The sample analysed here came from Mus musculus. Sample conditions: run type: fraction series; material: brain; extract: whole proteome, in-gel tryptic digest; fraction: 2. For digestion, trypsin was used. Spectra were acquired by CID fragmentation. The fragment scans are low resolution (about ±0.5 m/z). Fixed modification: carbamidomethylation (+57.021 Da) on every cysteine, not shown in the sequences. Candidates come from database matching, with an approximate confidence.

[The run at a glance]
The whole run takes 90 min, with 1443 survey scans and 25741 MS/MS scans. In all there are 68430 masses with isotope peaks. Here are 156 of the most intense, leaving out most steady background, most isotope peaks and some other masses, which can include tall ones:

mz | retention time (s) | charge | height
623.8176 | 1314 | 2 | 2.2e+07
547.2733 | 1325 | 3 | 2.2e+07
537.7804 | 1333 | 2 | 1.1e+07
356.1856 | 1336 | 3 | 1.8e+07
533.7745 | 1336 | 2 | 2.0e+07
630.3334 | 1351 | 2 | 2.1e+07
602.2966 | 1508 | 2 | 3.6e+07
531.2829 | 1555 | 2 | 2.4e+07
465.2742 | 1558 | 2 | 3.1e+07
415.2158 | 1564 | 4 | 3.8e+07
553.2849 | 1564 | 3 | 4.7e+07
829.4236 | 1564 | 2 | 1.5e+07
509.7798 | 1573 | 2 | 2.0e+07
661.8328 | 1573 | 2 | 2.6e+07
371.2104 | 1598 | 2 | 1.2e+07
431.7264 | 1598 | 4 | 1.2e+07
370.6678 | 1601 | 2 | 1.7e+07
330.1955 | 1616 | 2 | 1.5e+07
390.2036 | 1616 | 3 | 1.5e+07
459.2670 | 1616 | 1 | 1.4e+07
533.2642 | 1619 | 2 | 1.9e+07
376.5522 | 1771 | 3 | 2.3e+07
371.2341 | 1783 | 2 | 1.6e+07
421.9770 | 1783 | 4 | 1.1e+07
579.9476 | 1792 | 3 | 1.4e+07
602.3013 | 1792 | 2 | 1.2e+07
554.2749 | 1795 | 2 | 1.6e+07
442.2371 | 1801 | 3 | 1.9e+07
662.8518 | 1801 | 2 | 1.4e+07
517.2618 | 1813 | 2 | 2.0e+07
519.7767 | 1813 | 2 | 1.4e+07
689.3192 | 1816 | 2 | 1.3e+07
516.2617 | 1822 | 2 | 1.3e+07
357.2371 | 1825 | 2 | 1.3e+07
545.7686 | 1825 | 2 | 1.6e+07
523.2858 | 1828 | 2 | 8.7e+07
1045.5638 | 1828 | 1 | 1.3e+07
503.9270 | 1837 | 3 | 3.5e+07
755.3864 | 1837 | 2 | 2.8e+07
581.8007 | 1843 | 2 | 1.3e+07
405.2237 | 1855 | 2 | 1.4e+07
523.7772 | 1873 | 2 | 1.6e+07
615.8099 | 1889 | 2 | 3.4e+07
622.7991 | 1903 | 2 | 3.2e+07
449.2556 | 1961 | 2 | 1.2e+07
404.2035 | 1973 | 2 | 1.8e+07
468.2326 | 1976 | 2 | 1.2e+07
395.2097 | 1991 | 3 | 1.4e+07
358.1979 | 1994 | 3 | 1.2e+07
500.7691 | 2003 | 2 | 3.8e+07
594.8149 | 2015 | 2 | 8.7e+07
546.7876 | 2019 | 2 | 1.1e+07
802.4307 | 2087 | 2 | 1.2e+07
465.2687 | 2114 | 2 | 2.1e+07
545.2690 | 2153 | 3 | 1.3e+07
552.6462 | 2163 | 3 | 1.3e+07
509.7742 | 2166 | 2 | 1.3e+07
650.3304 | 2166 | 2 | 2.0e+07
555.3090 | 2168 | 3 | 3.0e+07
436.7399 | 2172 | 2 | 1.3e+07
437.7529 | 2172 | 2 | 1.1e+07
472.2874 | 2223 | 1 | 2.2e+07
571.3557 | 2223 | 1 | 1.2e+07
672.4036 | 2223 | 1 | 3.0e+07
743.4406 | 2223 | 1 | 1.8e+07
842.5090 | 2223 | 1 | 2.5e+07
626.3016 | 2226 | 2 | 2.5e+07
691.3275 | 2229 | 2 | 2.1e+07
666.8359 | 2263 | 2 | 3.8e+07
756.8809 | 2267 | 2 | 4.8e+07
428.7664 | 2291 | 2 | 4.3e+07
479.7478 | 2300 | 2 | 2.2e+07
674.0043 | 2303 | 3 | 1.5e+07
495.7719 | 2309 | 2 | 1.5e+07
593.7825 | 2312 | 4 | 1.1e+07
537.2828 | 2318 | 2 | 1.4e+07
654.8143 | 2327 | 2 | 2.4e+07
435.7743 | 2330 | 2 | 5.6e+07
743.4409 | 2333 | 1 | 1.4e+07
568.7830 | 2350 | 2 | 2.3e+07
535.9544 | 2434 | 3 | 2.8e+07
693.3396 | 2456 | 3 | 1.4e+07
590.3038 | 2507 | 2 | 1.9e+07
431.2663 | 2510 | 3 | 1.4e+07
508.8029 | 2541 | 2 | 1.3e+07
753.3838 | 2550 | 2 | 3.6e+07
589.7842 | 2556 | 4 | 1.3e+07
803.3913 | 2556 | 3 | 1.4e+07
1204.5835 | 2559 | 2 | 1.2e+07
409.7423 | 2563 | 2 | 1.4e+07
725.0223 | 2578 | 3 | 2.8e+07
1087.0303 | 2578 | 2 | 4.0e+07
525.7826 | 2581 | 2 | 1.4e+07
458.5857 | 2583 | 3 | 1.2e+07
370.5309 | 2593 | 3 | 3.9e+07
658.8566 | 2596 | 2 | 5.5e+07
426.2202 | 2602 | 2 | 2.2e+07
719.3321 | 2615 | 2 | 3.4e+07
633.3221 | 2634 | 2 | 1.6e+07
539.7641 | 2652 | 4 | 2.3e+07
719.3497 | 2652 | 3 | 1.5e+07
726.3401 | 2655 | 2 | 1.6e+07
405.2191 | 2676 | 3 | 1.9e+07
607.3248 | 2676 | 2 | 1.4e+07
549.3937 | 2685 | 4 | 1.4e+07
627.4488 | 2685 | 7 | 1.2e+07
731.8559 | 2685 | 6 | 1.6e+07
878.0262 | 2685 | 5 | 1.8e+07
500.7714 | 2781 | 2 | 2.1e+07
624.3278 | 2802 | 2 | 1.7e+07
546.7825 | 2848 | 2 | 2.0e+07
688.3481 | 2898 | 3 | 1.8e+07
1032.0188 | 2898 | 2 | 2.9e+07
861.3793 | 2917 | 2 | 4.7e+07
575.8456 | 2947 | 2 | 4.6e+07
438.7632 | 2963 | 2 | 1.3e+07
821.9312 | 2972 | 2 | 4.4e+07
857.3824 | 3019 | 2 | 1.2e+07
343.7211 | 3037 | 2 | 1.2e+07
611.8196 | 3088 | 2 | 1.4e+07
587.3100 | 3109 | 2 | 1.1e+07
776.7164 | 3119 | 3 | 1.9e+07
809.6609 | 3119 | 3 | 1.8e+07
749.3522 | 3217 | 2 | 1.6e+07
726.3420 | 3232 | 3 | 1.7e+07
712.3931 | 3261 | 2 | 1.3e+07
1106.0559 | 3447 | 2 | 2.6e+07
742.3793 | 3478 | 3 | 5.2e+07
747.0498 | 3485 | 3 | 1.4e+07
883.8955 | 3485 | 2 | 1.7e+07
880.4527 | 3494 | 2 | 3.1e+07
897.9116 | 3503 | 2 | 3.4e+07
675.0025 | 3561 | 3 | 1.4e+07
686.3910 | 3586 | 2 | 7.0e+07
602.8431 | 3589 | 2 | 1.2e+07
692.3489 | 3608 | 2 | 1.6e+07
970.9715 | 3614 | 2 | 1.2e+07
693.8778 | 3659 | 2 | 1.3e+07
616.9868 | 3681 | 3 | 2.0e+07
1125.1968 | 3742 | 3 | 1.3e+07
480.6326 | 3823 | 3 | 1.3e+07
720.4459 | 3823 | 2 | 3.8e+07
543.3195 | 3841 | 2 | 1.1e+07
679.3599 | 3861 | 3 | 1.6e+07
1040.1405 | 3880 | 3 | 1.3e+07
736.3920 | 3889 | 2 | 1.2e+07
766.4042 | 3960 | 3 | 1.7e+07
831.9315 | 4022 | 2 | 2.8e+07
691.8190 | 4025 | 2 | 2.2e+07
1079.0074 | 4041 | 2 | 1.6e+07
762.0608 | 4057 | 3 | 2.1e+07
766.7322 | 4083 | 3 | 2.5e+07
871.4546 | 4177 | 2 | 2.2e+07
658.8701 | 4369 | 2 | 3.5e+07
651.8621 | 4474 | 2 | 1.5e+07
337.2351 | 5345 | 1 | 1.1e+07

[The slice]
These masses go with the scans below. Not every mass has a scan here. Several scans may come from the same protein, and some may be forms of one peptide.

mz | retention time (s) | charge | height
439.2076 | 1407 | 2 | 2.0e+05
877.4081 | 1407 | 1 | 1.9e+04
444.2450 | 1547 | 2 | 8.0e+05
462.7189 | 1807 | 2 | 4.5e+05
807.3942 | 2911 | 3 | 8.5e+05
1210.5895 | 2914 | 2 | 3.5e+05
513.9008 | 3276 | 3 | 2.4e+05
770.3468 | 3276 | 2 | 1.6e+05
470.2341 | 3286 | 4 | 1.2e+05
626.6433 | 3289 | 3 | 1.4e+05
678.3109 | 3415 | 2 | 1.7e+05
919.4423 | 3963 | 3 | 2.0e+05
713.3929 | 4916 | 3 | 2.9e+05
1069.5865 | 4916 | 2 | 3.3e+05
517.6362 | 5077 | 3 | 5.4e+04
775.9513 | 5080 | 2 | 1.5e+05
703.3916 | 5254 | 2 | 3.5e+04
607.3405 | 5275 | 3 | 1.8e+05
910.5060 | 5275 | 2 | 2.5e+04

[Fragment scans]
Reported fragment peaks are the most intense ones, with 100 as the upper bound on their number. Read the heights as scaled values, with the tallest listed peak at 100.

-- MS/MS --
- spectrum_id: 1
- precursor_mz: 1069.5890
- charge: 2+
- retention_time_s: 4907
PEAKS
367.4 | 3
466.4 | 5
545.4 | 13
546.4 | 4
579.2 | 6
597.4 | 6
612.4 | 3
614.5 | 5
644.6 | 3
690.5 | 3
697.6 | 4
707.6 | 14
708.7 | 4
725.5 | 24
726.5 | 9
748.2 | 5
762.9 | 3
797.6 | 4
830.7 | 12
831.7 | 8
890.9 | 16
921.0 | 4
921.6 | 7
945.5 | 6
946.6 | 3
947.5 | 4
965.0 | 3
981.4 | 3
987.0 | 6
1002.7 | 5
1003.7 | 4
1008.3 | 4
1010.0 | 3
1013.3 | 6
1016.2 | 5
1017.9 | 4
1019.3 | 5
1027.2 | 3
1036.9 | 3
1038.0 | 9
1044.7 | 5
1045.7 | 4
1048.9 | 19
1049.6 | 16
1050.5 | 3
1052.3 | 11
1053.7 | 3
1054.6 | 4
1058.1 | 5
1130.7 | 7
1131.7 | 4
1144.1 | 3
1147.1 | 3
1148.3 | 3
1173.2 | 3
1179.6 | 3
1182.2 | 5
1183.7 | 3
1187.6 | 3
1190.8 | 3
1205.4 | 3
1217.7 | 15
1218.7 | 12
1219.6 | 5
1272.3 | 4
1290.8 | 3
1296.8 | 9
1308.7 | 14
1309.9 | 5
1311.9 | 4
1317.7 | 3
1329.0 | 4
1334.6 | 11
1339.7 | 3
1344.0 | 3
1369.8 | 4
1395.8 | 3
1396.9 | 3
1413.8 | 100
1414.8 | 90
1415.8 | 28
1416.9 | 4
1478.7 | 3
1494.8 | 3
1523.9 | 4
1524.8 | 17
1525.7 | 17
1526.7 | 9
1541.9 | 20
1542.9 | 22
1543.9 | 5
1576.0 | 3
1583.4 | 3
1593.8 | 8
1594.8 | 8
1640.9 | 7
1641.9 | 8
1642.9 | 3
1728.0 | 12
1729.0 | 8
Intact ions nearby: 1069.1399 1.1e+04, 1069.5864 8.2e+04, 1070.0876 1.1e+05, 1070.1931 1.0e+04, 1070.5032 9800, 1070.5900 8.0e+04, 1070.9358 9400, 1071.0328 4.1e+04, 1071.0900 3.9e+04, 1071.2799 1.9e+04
Interpretation: LPSLSVQPVSNADWVWLVK
Assignment confidence: very high, 99%
Source protein: Brefeldin A-inhibited guanine nucleotide-exchange protein 3 (Arfgef3, Q3UGY8)
Explained peaks:
y4 545.4
y5 644.6
y6 830.7
y7 945.5
y9 1130.7
y10 1217.7
y12 1413.8
y12^2+ 707.6
y13 1541.9
y14 1640.9
y15 1728.0
b6 597.4
b7 725.5
b9 921.6
b13 1308.7
b14 1494.8
b15 1593.8
y12-H2O 1395.8
y13-H2O 1523.9
y13-NH3 1524.8
b13-H2O 1290.8
a7 697.6
y4 isotope 546.4
b7 isotope 726.5
y6 isotope 831.7
y7 isotope 946.6
y9 isotope 1131.7
y10 isotope 1218.7
y12 isotope 1414.8
y13-NH3 isotope 1525.7
y13 isotope 1542.9
b15 isotope 1594.8
y14 isotope 1641.9
y15 isotope 1729.0

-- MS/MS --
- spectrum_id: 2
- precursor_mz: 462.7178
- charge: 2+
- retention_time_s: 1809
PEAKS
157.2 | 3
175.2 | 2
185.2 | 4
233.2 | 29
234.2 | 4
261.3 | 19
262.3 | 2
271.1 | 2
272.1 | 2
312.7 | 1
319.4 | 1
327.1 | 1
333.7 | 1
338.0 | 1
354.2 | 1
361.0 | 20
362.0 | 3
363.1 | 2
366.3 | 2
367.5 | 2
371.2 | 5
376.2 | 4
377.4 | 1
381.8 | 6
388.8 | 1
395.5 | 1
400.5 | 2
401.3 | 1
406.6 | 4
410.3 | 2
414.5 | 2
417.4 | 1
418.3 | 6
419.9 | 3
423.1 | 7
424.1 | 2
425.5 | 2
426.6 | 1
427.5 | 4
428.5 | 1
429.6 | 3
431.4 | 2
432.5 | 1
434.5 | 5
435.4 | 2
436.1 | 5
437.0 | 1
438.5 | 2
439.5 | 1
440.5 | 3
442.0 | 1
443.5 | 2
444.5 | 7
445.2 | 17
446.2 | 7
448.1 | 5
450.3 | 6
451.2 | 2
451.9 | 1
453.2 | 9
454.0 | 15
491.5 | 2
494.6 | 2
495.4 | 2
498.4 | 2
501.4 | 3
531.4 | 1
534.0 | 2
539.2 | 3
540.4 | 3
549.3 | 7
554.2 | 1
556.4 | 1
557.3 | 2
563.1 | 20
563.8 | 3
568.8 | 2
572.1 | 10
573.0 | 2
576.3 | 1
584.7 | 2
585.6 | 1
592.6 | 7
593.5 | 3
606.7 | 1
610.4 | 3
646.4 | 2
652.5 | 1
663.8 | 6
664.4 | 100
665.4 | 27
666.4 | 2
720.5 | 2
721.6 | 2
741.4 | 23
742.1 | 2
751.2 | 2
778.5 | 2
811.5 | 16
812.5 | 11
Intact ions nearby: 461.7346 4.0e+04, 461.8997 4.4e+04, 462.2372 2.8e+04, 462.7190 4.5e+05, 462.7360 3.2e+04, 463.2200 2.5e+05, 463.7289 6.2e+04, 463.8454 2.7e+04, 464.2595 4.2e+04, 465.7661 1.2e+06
Interpretation: LFDDATDK
Assignment confidence: very high, 99%
Source protein: Brefeldin A-inhibited guanine nucleotide-exchange protein 3 (Arfgef3, Q3UGY8)
Explained peaks:
y2 262.3
y5 549.3
y6 664.4
y7 811.5
b2 261.3
b3 376.2
b7 778.5
a2 233.2
prec-H2O^2+ 454.0
b3 isotope 377.4
y6 isotope 665.4
y7 isotope 812.5

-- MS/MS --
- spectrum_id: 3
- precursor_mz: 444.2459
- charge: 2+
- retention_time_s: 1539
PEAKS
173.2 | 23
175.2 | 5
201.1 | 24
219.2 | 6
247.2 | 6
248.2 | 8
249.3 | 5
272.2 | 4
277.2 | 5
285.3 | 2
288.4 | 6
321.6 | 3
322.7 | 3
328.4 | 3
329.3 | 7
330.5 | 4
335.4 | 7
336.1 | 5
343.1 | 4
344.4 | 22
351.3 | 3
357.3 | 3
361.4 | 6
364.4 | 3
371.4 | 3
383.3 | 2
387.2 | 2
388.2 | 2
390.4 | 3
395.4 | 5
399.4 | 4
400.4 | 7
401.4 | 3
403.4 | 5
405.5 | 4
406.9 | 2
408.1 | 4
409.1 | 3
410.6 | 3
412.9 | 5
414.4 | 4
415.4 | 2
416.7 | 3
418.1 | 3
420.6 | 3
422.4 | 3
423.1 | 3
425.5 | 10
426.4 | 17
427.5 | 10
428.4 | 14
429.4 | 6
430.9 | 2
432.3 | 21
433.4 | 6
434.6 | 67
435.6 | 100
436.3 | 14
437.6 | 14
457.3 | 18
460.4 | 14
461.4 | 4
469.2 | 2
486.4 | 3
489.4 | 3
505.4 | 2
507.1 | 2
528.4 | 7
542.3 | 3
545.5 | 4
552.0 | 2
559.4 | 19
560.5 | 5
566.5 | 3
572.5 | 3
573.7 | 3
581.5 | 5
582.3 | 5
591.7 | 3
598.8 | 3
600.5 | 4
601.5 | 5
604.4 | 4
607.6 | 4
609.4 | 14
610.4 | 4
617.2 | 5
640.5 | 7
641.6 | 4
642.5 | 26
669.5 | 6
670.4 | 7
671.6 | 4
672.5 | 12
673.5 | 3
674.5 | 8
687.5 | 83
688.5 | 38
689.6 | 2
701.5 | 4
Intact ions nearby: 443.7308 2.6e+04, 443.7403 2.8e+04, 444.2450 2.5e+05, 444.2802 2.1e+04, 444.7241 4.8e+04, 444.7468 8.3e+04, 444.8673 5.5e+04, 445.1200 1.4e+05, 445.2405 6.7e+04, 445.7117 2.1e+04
Interpretation: TVQVPDTK
Assignment confidence: moderate, 80%
Source protein: Brefeldin A-inhibited guanine nucleotide-exchange protein 3 (Arfgef3, Q3UGY8), if the peptide is right
Explained peaks:
y2 248.2
y4 460.4
y5 559.4
y6 687.5
y6^2+ 344.4
b3 329.3
b4 428.4
b6 640.5
y6-H2O 669.5
a2 173.2
prec-H2O^2+ 435.6
y4 isotope 461.4
y5 isotope 560.5
b6 isotope 641.6
y6 isotope 688.5

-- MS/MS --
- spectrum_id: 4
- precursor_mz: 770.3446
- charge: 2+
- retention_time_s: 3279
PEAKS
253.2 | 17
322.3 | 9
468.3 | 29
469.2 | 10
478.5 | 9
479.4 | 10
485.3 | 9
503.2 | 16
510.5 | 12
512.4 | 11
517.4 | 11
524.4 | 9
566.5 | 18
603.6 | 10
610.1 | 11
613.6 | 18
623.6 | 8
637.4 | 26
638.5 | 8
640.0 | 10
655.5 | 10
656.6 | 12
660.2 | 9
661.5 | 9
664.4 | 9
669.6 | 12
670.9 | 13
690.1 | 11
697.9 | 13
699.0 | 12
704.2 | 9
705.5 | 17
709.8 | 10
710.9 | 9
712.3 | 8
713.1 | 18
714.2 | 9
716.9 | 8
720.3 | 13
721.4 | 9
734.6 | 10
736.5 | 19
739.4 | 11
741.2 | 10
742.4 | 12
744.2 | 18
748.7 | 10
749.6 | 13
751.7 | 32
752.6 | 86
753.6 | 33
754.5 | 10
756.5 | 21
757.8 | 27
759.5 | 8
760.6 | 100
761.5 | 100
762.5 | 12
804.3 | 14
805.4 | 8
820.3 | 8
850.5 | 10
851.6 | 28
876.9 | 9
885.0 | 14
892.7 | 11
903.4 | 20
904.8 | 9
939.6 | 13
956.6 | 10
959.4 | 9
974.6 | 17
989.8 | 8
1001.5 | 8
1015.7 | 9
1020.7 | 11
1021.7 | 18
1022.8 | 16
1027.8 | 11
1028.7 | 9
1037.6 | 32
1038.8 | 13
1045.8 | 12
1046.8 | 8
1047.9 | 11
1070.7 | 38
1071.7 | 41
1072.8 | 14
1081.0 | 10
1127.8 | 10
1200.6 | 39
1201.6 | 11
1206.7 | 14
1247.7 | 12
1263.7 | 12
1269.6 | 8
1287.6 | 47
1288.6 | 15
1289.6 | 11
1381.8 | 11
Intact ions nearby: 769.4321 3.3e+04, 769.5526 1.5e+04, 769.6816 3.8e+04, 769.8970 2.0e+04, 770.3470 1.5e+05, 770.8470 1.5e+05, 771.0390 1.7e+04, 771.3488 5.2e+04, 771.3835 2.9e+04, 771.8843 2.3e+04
Interpretation: DHSYWDVASANFK
Assignment confidence: very high, 99%
Source protein: Brefeldin A-inhibited guanine nucleotide-exchange protein 3 (Arfgef3, Q3UGY8)
Explained peaks:
y4 479.4
y5 566.5
y6 637.4
y7 736.5
y8 851.6
y9 1037.6
y10 1200.6
y11 1287.6
y12^2+ 713.1
b2 253.2
b4 503.2
b6 804.3
b7 903.4
b8 974.6
y11-H2O 1269.6
b3-H2O 322.3
b4-H2O 485.3
y6 isotope 638.5
b6 isotope 805.4
y9 isotope 1038.8
y10 isotope 1201.6
y11 isotope 1288.6

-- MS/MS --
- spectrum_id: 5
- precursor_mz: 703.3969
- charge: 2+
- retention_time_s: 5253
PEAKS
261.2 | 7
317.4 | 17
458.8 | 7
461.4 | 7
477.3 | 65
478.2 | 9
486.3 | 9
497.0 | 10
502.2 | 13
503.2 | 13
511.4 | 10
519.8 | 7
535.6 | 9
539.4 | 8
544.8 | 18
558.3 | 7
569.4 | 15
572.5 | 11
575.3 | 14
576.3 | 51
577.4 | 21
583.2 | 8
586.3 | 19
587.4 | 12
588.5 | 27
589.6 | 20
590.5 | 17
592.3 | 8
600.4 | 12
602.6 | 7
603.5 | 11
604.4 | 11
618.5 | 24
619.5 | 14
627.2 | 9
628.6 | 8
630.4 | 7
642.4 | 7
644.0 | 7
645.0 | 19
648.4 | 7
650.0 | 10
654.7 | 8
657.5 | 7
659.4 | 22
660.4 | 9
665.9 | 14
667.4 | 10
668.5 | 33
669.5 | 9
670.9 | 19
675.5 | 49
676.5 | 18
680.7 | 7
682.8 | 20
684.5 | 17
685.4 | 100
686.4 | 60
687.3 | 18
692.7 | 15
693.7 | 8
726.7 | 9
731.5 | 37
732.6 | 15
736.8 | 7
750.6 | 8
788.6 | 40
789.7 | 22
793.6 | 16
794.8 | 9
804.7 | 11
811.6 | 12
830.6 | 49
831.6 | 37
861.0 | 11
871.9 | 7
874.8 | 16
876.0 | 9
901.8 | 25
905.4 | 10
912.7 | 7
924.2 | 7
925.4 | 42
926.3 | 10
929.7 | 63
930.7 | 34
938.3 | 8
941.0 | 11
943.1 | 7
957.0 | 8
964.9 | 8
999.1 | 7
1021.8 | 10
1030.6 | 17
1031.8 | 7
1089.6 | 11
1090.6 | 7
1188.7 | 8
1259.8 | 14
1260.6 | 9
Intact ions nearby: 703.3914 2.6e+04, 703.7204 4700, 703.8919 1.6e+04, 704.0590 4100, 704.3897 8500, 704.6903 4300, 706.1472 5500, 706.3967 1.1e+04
Interpretation: DLFELLVVCVAK
Assignment confidence: very high, 99%
Source protein: Brefeldin A-inhibited guanine nucleotide-exchange protein 3 (Arfgef3, Q3UGY8)
Explained peaks:
y3 317.4
y4 477.3
y5 576.3
y6 675.5
y7 788.6
y8 901.8
y9 1030.6
b5 618.5
b6 731.5
b7 830.6
b8 929.7
b9 1089.6
b10 1188.7
b11 1259.8
y6-H2O 657.5
b5-H2O 600.4
y4 isotope 478.2
y5 isotope 577.4
y6 isotope 676.5
b6 isotope 732.6
y7 isotope 789.7
b8 isotope 930.7
y9 isotope 1031.8
b9 isotope 1090.6
b11 isotope 1260.6

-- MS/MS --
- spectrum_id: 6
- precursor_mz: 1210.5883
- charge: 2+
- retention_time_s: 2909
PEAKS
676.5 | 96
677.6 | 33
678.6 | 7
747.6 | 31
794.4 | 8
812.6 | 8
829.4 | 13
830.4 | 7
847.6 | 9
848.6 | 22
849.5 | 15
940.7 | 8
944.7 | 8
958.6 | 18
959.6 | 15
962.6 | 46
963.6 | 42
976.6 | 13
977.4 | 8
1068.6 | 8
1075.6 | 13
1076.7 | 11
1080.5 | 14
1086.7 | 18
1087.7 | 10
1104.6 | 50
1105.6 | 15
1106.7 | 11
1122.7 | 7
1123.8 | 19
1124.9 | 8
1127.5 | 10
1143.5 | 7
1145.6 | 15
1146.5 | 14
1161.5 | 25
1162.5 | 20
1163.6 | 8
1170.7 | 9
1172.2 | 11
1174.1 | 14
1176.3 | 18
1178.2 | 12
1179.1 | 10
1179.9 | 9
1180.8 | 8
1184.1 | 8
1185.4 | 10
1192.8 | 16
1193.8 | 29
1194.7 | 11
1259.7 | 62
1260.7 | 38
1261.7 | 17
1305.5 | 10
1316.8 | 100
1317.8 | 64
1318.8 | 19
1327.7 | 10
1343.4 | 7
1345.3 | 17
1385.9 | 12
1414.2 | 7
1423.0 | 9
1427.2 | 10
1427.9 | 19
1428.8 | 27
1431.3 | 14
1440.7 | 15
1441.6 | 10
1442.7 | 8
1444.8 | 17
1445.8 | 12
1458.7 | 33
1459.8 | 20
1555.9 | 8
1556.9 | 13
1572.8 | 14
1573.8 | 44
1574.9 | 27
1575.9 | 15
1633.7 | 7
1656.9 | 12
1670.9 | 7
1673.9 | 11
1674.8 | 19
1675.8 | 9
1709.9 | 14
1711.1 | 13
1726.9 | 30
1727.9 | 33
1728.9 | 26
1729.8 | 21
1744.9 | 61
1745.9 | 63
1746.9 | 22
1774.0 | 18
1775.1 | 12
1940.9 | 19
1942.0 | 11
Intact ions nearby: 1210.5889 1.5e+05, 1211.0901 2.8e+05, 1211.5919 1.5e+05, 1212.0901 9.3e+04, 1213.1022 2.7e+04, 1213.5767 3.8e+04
Interpretation: SSSQEQSLEQGPSLNTAPVVQPH
Assignment confidence: very high, 99%
Source protein: Brefeldin A-inhibited guanine nucleotide-exchange protein 3 (Arfgef3, Q3UGY8)
Explained peaks:
y6 676.5
y7 747.6
y8 848.6
y9 962.6
y10 1075.6
y12 1259.7
y13 1316.8
y14 1444.8
y15 1573.8
y17 1774.0
y21^2+ 1123.8
b8 847.6
b9 976.6
b10 1104.6
b11 1161.5
b14 1458.7
b15 1572.8
b16 1673.9
b17 1744.9
b19 1940.9
y9-H2O 944.7
b8-H2O 829.4
b9-H2O 958.6
b10-H2O 1086.7
b11-H2O 1143.5
b13-H2O 1327.7
b14-H2O 1440.7
b16-NH3 1656.9
b17-H2O 1726.9
b15-NH3 or y15-H2O 1555.9
y6 isotope 677.6
y8 isotope 849.5
b9 isotope 977.4
y10 isotope 1076.7
b10 isotope 1105.6
y12 isotope 1260.7
y13 isotope 1317.8
b14-H2O isotope 1441.6
y14 isotope 1445.8
b14 isotope 1459.8
y15 isotope 1574.9
b17-H2O isotope 1727.9
b17 isotope 1745.9
y17 isotope 1775.1
b19 isotope 1942.0

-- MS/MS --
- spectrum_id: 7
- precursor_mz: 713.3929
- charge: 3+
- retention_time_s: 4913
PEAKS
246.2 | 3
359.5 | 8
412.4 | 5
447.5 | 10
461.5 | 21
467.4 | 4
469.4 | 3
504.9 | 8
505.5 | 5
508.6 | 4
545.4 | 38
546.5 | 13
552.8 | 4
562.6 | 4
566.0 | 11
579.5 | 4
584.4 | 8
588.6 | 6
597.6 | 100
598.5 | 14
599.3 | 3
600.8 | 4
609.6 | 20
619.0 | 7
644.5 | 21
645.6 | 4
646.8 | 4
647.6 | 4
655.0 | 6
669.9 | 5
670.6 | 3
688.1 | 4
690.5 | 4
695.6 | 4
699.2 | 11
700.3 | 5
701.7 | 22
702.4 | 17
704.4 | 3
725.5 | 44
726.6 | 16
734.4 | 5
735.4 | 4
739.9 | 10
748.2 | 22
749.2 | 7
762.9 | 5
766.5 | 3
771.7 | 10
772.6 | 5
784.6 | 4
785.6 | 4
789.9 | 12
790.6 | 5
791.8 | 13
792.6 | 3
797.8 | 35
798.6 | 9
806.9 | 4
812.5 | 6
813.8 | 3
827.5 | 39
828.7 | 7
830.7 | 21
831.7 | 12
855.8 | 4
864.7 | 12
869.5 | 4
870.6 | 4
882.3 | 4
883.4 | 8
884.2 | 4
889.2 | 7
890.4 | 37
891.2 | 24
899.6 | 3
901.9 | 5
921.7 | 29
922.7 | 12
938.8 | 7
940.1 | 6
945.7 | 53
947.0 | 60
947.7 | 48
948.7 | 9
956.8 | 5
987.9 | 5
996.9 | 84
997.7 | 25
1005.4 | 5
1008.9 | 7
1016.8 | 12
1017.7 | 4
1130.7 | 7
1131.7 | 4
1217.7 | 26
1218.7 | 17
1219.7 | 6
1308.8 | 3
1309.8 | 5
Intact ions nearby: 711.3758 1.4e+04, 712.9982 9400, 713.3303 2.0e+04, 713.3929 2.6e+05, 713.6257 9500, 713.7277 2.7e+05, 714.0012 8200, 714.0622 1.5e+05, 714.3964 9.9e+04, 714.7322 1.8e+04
The same neutral mass as scan 1, in a different charge state and at about the same time. The peaks in common include scan 1's b9, b13, y4, y5, y6, y7, y9 and y10.
Interpretation: LPSLSVQPVSNADWVWLVK
Assignment confidence: very high, 99%
Source protein: Brefeldin A-inhibited guanine nucleotide-exchange protein 3 (Arfgef3, Q3UGY8)
Explained peaks:
y2 246.2
y3 359.5
y4 545.4
y5 644.5
y6 830.7
y7 945.7
y8 1016.8
y9 1130.7
y9^2+ 566.0
y10 1217.7
y10^2+ 609.6
y13^2+ 771.7
y15^2+ 864.7
b7 725.5
b9 921.7
b9^2+ 461.5
b10^2+ 504.9
b12^2+ 597.6
b13 1308.8
b13^2+ 655.0
b14^2+ 748.2
b15^2+ 797.8
b16^2+ 890.4
b17^2+ 947.0
b18^2+ 996.9
b6-H2O 579.5
y4 isotope 546.5
y5 isotope 645.6
b7 isotope 726.6
y6 isotope 831.7
b9 isotope 922.7
y8 isotope 1017.7
y9 isotope 1131.7
y10 isotope 1218.7

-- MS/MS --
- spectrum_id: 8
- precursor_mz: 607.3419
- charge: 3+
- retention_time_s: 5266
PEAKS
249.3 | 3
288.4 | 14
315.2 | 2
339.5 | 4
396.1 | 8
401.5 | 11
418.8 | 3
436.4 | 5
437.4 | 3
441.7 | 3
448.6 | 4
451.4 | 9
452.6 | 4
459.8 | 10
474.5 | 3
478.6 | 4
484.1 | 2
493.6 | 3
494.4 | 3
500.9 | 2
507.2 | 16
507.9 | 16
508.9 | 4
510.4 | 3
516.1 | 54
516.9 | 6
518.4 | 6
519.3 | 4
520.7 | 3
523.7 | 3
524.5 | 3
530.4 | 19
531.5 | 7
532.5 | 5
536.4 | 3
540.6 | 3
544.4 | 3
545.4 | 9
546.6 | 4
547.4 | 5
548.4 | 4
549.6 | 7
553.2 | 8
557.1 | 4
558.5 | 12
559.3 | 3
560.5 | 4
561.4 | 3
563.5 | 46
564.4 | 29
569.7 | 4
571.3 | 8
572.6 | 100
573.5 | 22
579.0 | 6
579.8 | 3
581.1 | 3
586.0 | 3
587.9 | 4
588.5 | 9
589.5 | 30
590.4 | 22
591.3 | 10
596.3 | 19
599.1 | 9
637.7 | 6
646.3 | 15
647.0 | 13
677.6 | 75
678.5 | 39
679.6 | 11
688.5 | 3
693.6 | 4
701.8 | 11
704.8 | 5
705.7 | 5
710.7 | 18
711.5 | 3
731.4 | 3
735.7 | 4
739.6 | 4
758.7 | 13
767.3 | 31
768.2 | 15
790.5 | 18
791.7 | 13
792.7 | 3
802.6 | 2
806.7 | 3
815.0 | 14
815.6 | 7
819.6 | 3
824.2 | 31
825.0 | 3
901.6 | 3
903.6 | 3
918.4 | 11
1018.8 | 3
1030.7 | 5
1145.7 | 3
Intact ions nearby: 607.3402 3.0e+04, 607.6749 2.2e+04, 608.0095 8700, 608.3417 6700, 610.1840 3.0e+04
Interpretation: QHQPPTLDLLFELLR
Assignment confidence: very high, 99%
Source protein: Brefeldin A-inhibited guanine nucleotide-exchange protein 3 (Arfgef3, Q3UGY8)
Explained peaks:
y2 288.4
y3 401.5
y4 530.4
y5 677.6
y6 790.5
y7 903.6
y8 1018.8
b5 588.5
b7 802.6
b9 1030.7
b9^2+ 516.1
b10^2+ 572.6
b11^2+ 646.3
b12^2+ 710.7
b13^2+ 767.3
b5-NH3 571.3
b10-H2O^2+ 563.5
y4 isotope 531.5
y5 isotope 678.5

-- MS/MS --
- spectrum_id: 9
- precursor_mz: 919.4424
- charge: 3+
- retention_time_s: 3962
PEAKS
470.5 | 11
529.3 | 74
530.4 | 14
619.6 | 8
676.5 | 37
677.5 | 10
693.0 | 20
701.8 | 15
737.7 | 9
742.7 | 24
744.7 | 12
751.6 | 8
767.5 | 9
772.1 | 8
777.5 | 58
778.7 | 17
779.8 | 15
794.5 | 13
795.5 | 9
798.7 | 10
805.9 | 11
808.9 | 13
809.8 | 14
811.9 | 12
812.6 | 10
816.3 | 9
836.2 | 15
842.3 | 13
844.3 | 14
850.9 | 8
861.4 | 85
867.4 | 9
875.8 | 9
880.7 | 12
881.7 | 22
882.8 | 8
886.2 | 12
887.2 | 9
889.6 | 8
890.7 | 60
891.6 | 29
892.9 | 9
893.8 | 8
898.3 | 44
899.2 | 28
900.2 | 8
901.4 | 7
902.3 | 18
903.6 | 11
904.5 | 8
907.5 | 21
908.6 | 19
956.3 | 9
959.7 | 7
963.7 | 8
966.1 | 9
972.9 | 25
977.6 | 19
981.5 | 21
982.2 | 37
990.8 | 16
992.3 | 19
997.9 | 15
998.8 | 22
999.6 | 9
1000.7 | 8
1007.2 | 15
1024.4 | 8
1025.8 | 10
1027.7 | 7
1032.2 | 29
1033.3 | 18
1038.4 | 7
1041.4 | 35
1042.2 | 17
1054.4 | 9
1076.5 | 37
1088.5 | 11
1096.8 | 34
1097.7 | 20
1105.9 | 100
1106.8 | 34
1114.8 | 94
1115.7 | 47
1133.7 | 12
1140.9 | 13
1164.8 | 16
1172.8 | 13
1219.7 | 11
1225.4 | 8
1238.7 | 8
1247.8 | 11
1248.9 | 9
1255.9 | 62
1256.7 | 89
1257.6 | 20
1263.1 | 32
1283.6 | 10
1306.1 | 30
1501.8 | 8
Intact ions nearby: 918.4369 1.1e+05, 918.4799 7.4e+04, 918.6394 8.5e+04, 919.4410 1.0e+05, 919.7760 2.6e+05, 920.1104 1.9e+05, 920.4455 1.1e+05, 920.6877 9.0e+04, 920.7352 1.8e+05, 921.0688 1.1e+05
Interpretation: ASQSQLFHSVTDTVDYSLTM(ox)PGEVK
Assignment confidence: very high, 99%
Source protein: Brefeldin A-inhibited guanine nucleotide-exchange protein 3 (Arfgef3, Q3UGY8)
Explained peaks:
y5 529.3
y6 676.5
y7 777.5
y9 977.6
y10 1140.9
y16^2+ 886.2
b14 1501.8
b14^2+ 751.6
b15^2+ 808.9
b18^2+ 990.8
b19^2+ 1041.4
b20^2+ 1114.8
y9-H2O 959.7
b20-H2O^2+ 1105.9
y8 or b16^2+ 890.7
y11 or b23^2+ 1255.9
y5 isotope 530.4
y6 isotope 677.5
y7 isotope 778.7

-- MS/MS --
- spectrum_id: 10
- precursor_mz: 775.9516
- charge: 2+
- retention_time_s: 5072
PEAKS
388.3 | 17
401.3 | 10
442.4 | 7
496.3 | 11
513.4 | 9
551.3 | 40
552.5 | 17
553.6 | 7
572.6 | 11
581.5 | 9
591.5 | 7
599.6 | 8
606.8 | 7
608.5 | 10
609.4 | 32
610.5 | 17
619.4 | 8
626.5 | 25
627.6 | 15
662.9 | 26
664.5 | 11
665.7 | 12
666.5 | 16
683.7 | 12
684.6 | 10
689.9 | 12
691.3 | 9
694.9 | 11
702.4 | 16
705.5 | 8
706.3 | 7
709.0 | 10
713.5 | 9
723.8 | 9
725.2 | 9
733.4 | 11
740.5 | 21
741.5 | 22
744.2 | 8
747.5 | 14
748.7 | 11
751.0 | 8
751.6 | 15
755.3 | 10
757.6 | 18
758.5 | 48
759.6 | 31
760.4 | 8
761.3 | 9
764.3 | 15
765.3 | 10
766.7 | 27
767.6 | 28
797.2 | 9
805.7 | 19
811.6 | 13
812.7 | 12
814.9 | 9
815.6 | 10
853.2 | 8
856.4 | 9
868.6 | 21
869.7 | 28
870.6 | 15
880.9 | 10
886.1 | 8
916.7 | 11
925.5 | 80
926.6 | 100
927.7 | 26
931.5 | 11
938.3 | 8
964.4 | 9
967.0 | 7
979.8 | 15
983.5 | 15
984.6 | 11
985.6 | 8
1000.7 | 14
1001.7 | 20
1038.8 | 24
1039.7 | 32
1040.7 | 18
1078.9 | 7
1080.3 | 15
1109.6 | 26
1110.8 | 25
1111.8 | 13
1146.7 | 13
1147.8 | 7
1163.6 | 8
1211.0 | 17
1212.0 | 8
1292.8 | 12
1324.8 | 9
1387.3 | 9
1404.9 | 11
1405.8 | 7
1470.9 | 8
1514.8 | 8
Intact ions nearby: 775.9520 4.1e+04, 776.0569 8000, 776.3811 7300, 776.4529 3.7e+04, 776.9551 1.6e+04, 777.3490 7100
Interpretation: LNLTALGGFLYQLK
Assignment confidence: very high, 99%
Source protein: Brefeldin A-inhibited guanine nucleotide-exchange protein 3 (Arfgef3, Q3UGY8)
Explained peaks:
y3 388.3
y4 551.3
y5 664.5
y6 811.6
y7 868.6
y8 925.5
y9 1038.8
y10 1109.6
b4 442.4
b5 513.4
b6 626.5
b8 740.5
b10 1000.7
b11 1163.6
b13 1404.9
b5-NH3 496.3
b6-H2O 608.5
b6-NH3 609.4
b11-NH3 1146.7
y4 isotope 552.5
b6-NH3 isotope 610.5
b11-NH3 isotope 1147.8
b13 isotope 1405.8

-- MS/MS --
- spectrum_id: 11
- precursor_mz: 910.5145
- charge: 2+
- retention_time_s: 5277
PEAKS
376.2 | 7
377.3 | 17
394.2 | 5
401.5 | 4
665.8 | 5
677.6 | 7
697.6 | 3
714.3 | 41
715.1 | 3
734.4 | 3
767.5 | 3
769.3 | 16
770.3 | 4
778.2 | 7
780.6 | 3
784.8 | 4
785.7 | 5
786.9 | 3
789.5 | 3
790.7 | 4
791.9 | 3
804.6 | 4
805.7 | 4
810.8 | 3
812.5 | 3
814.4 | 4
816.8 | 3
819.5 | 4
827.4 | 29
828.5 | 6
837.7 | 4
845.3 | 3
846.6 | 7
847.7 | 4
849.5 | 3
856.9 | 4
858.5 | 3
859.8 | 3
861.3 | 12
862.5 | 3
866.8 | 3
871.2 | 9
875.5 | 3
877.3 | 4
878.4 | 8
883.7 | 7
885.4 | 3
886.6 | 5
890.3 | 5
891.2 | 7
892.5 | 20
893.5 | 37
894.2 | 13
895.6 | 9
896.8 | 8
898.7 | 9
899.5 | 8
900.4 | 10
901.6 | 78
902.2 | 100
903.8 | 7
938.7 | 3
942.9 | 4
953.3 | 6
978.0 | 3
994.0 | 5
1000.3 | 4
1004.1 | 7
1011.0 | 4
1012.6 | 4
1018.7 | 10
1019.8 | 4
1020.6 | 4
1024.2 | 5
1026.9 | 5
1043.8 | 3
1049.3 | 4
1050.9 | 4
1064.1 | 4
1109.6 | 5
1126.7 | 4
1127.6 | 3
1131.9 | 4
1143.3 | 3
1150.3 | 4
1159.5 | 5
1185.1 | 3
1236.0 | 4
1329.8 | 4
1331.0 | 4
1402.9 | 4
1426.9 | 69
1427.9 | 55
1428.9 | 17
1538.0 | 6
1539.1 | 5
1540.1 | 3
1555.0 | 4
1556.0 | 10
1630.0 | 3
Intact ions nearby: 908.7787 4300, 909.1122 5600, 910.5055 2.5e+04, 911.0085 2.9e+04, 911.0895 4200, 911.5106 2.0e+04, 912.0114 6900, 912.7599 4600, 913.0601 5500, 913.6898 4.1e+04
Interpretation: QHQPPTLDLLFELLR
Assignment confidence: high, 90%
Source protein: Brefeldin A-inhibited guanine nucleotide-exchange protein 3 (Arfgef3, Q3UGY8)
Explained peaks:
y5 677.6
y8 1018.7
y11 1329.8
y12 1426.9
y12^2+ 714.3
y13 1555.0
b3 394.2
y13-H2O^2+ 769.3
b3-H2O 376.2
b3-NH3 377.3
b8-NH3 900.4
b9-H2O 1012.6
b10-NH3 1126.7
prec-H2O^2+ 901.6
y8 isotope 1019.8
b10-NH3 isotope 1127.6
y12 isotope 1427.9

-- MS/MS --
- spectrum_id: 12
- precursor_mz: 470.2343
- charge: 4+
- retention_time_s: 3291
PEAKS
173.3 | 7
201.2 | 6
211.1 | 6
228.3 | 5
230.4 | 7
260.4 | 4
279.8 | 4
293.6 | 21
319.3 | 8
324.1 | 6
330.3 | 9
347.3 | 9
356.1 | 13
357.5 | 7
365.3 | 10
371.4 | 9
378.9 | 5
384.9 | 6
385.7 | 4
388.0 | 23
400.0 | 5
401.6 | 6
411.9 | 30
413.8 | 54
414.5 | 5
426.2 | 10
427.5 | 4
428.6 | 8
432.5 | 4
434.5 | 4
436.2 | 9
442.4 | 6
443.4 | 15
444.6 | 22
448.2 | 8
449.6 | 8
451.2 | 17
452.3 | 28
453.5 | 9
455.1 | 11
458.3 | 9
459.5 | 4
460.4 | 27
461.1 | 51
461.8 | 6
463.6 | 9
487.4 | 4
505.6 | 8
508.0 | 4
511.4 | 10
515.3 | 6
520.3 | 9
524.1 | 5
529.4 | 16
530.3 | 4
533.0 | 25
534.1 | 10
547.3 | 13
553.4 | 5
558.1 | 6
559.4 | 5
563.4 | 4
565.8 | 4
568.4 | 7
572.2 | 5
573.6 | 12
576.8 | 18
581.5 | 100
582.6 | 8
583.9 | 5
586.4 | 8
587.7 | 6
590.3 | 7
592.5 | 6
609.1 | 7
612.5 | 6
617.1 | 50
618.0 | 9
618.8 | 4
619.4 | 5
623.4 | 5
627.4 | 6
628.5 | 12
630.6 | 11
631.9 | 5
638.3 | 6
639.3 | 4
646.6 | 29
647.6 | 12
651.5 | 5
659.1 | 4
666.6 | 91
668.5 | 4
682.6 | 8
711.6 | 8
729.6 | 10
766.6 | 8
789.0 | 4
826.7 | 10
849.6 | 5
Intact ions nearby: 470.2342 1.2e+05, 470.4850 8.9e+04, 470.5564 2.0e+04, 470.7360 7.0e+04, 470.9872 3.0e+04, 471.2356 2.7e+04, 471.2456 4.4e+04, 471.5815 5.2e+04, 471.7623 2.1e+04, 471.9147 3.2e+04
Interpretation: CWSLVAPHLVEAACHK
Assignment confidence: very high, 99%
Source protein: Brefeldin A-inhibited guanine nucleotide-exchange protein 3 (Arfgef3, Q3UGY8)
Explained peaks:
y3 444.6
y10^2+ 581.5
y11^2+ 617.1
y12^2+ 666.6
b2 347.3
b3 434.5
b4 547.3
b5 646.6
b4-H2O 529.4
b5-H2O 628.5
a2 319.3
y9^2+ or b9^2+ 533.0
b4-H2O isotope 530.3
b5 isotope 647.6

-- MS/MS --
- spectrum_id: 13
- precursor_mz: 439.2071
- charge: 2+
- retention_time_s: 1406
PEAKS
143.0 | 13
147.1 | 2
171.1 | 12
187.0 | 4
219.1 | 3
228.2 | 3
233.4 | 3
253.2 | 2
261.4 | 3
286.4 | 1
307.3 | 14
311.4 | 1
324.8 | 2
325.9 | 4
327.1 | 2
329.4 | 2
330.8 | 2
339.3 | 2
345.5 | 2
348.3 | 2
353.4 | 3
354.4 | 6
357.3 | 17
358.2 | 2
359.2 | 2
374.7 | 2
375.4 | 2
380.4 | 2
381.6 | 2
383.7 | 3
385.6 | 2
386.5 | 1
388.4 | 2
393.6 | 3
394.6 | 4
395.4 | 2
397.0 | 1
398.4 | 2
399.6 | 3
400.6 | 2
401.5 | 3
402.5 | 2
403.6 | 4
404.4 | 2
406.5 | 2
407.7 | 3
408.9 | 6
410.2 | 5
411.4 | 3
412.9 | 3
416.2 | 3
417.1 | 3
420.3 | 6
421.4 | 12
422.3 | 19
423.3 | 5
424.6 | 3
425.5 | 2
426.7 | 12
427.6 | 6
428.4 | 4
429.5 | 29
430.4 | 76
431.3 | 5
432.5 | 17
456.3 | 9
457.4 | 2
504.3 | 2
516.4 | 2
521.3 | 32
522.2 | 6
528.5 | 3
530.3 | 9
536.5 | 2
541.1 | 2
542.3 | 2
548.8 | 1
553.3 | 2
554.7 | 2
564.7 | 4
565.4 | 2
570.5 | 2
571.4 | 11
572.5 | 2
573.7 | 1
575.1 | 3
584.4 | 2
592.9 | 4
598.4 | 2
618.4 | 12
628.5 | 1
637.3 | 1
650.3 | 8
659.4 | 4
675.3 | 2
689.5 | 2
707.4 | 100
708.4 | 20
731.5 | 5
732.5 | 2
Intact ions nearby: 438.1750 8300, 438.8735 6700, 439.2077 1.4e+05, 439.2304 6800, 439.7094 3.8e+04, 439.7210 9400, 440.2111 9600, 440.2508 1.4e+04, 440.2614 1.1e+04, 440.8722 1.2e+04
Interpretation: GLGEVDCK
Assignment confidence: very high, 99%
Source protein: Brefeldin A-inhibited guanine nucleotide-exchange protein 3 (Arfgef3, Q3UGY8)
Explained peaks:
y2 307.3
y3 422.3
y4 521.3
y5 650.3
y6 707.4
b2 171.1
b3 228.2
b4 357.3
b5 456.3
b6 571.4
b7 731.5
y4-NH3 504.3
prec-H2O^2+ 430.4
b4 isotope 358.2
y3 isotope 423.3
b5 isotope 457.4
y4 isotope 522.2
b6 isotope 572.5
y6 isotope 708.4
b7 isotope 732.5

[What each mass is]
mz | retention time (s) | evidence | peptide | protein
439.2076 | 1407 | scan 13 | GLGEVDCK | Arfgef3
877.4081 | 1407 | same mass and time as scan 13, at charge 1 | GLGEVDCK | Arfgef3
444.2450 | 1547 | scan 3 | TVQVPDTK (uncertain) | Arfgef3, if the peptide is right
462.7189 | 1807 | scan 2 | LFDDATDK | Arfgef3
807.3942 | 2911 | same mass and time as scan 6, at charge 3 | SSSQEQSLEQGPSLNTAPVVQPH | Arfgef3
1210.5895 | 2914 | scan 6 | SSSQEQSLEQGPSLNTAPVVQPH | Arfgef3
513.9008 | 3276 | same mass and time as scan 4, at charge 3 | DHSYWDVASANFK | Arfgef3
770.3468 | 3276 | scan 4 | DHSYWDVASANFK | Arfgef3
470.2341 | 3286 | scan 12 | CWSLVAPHLVEAACHK | Arfgef3
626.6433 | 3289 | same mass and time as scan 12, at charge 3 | CWSLVAPHLVEAACHK | Arfgef3
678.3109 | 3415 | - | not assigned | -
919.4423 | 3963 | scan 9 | ASQSQLFHSVTDTVDYSLTM(ox)PGEVK | Arfgef3
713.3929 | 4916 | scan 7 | LPSLSVQPVSNADWVWLVK | Arfgef3
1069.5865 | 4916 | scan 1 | LPSLSVQPVSNADWVWLVK | Arfgef3
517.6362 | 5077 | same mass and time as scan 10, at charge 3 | LNLTALGGFLYQLK | Arfgef3
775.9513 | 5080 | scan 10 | LNLTALGGFLYQLK | Arfgef3
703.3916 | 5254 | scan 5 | DLFELLVVCVAK | Arfgef3
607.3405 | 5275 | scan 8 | QHQPPTLDLLFELLR | Arfgef3
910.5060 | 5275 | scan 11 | QHQPPTLDLLFELLR | Arfgef3

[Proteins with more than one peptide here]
- Scans 1, 2, 4, 5, 6, 7, 8, 9, 10, 11, 12 and 13: 10 peptides of Brefeldin A-inhibited guanine nucleotide-exchange protein 3 (Arfgef3, Q3UGY8). These scans cover residues 1056-1078, 1119-1140, 1142-1166, 1201-1216, 1359-1366, 1466-1480, 1513-1525, 1559-1570 and 1879-1897 of its 2170 residues. Scan 3 may belong here too.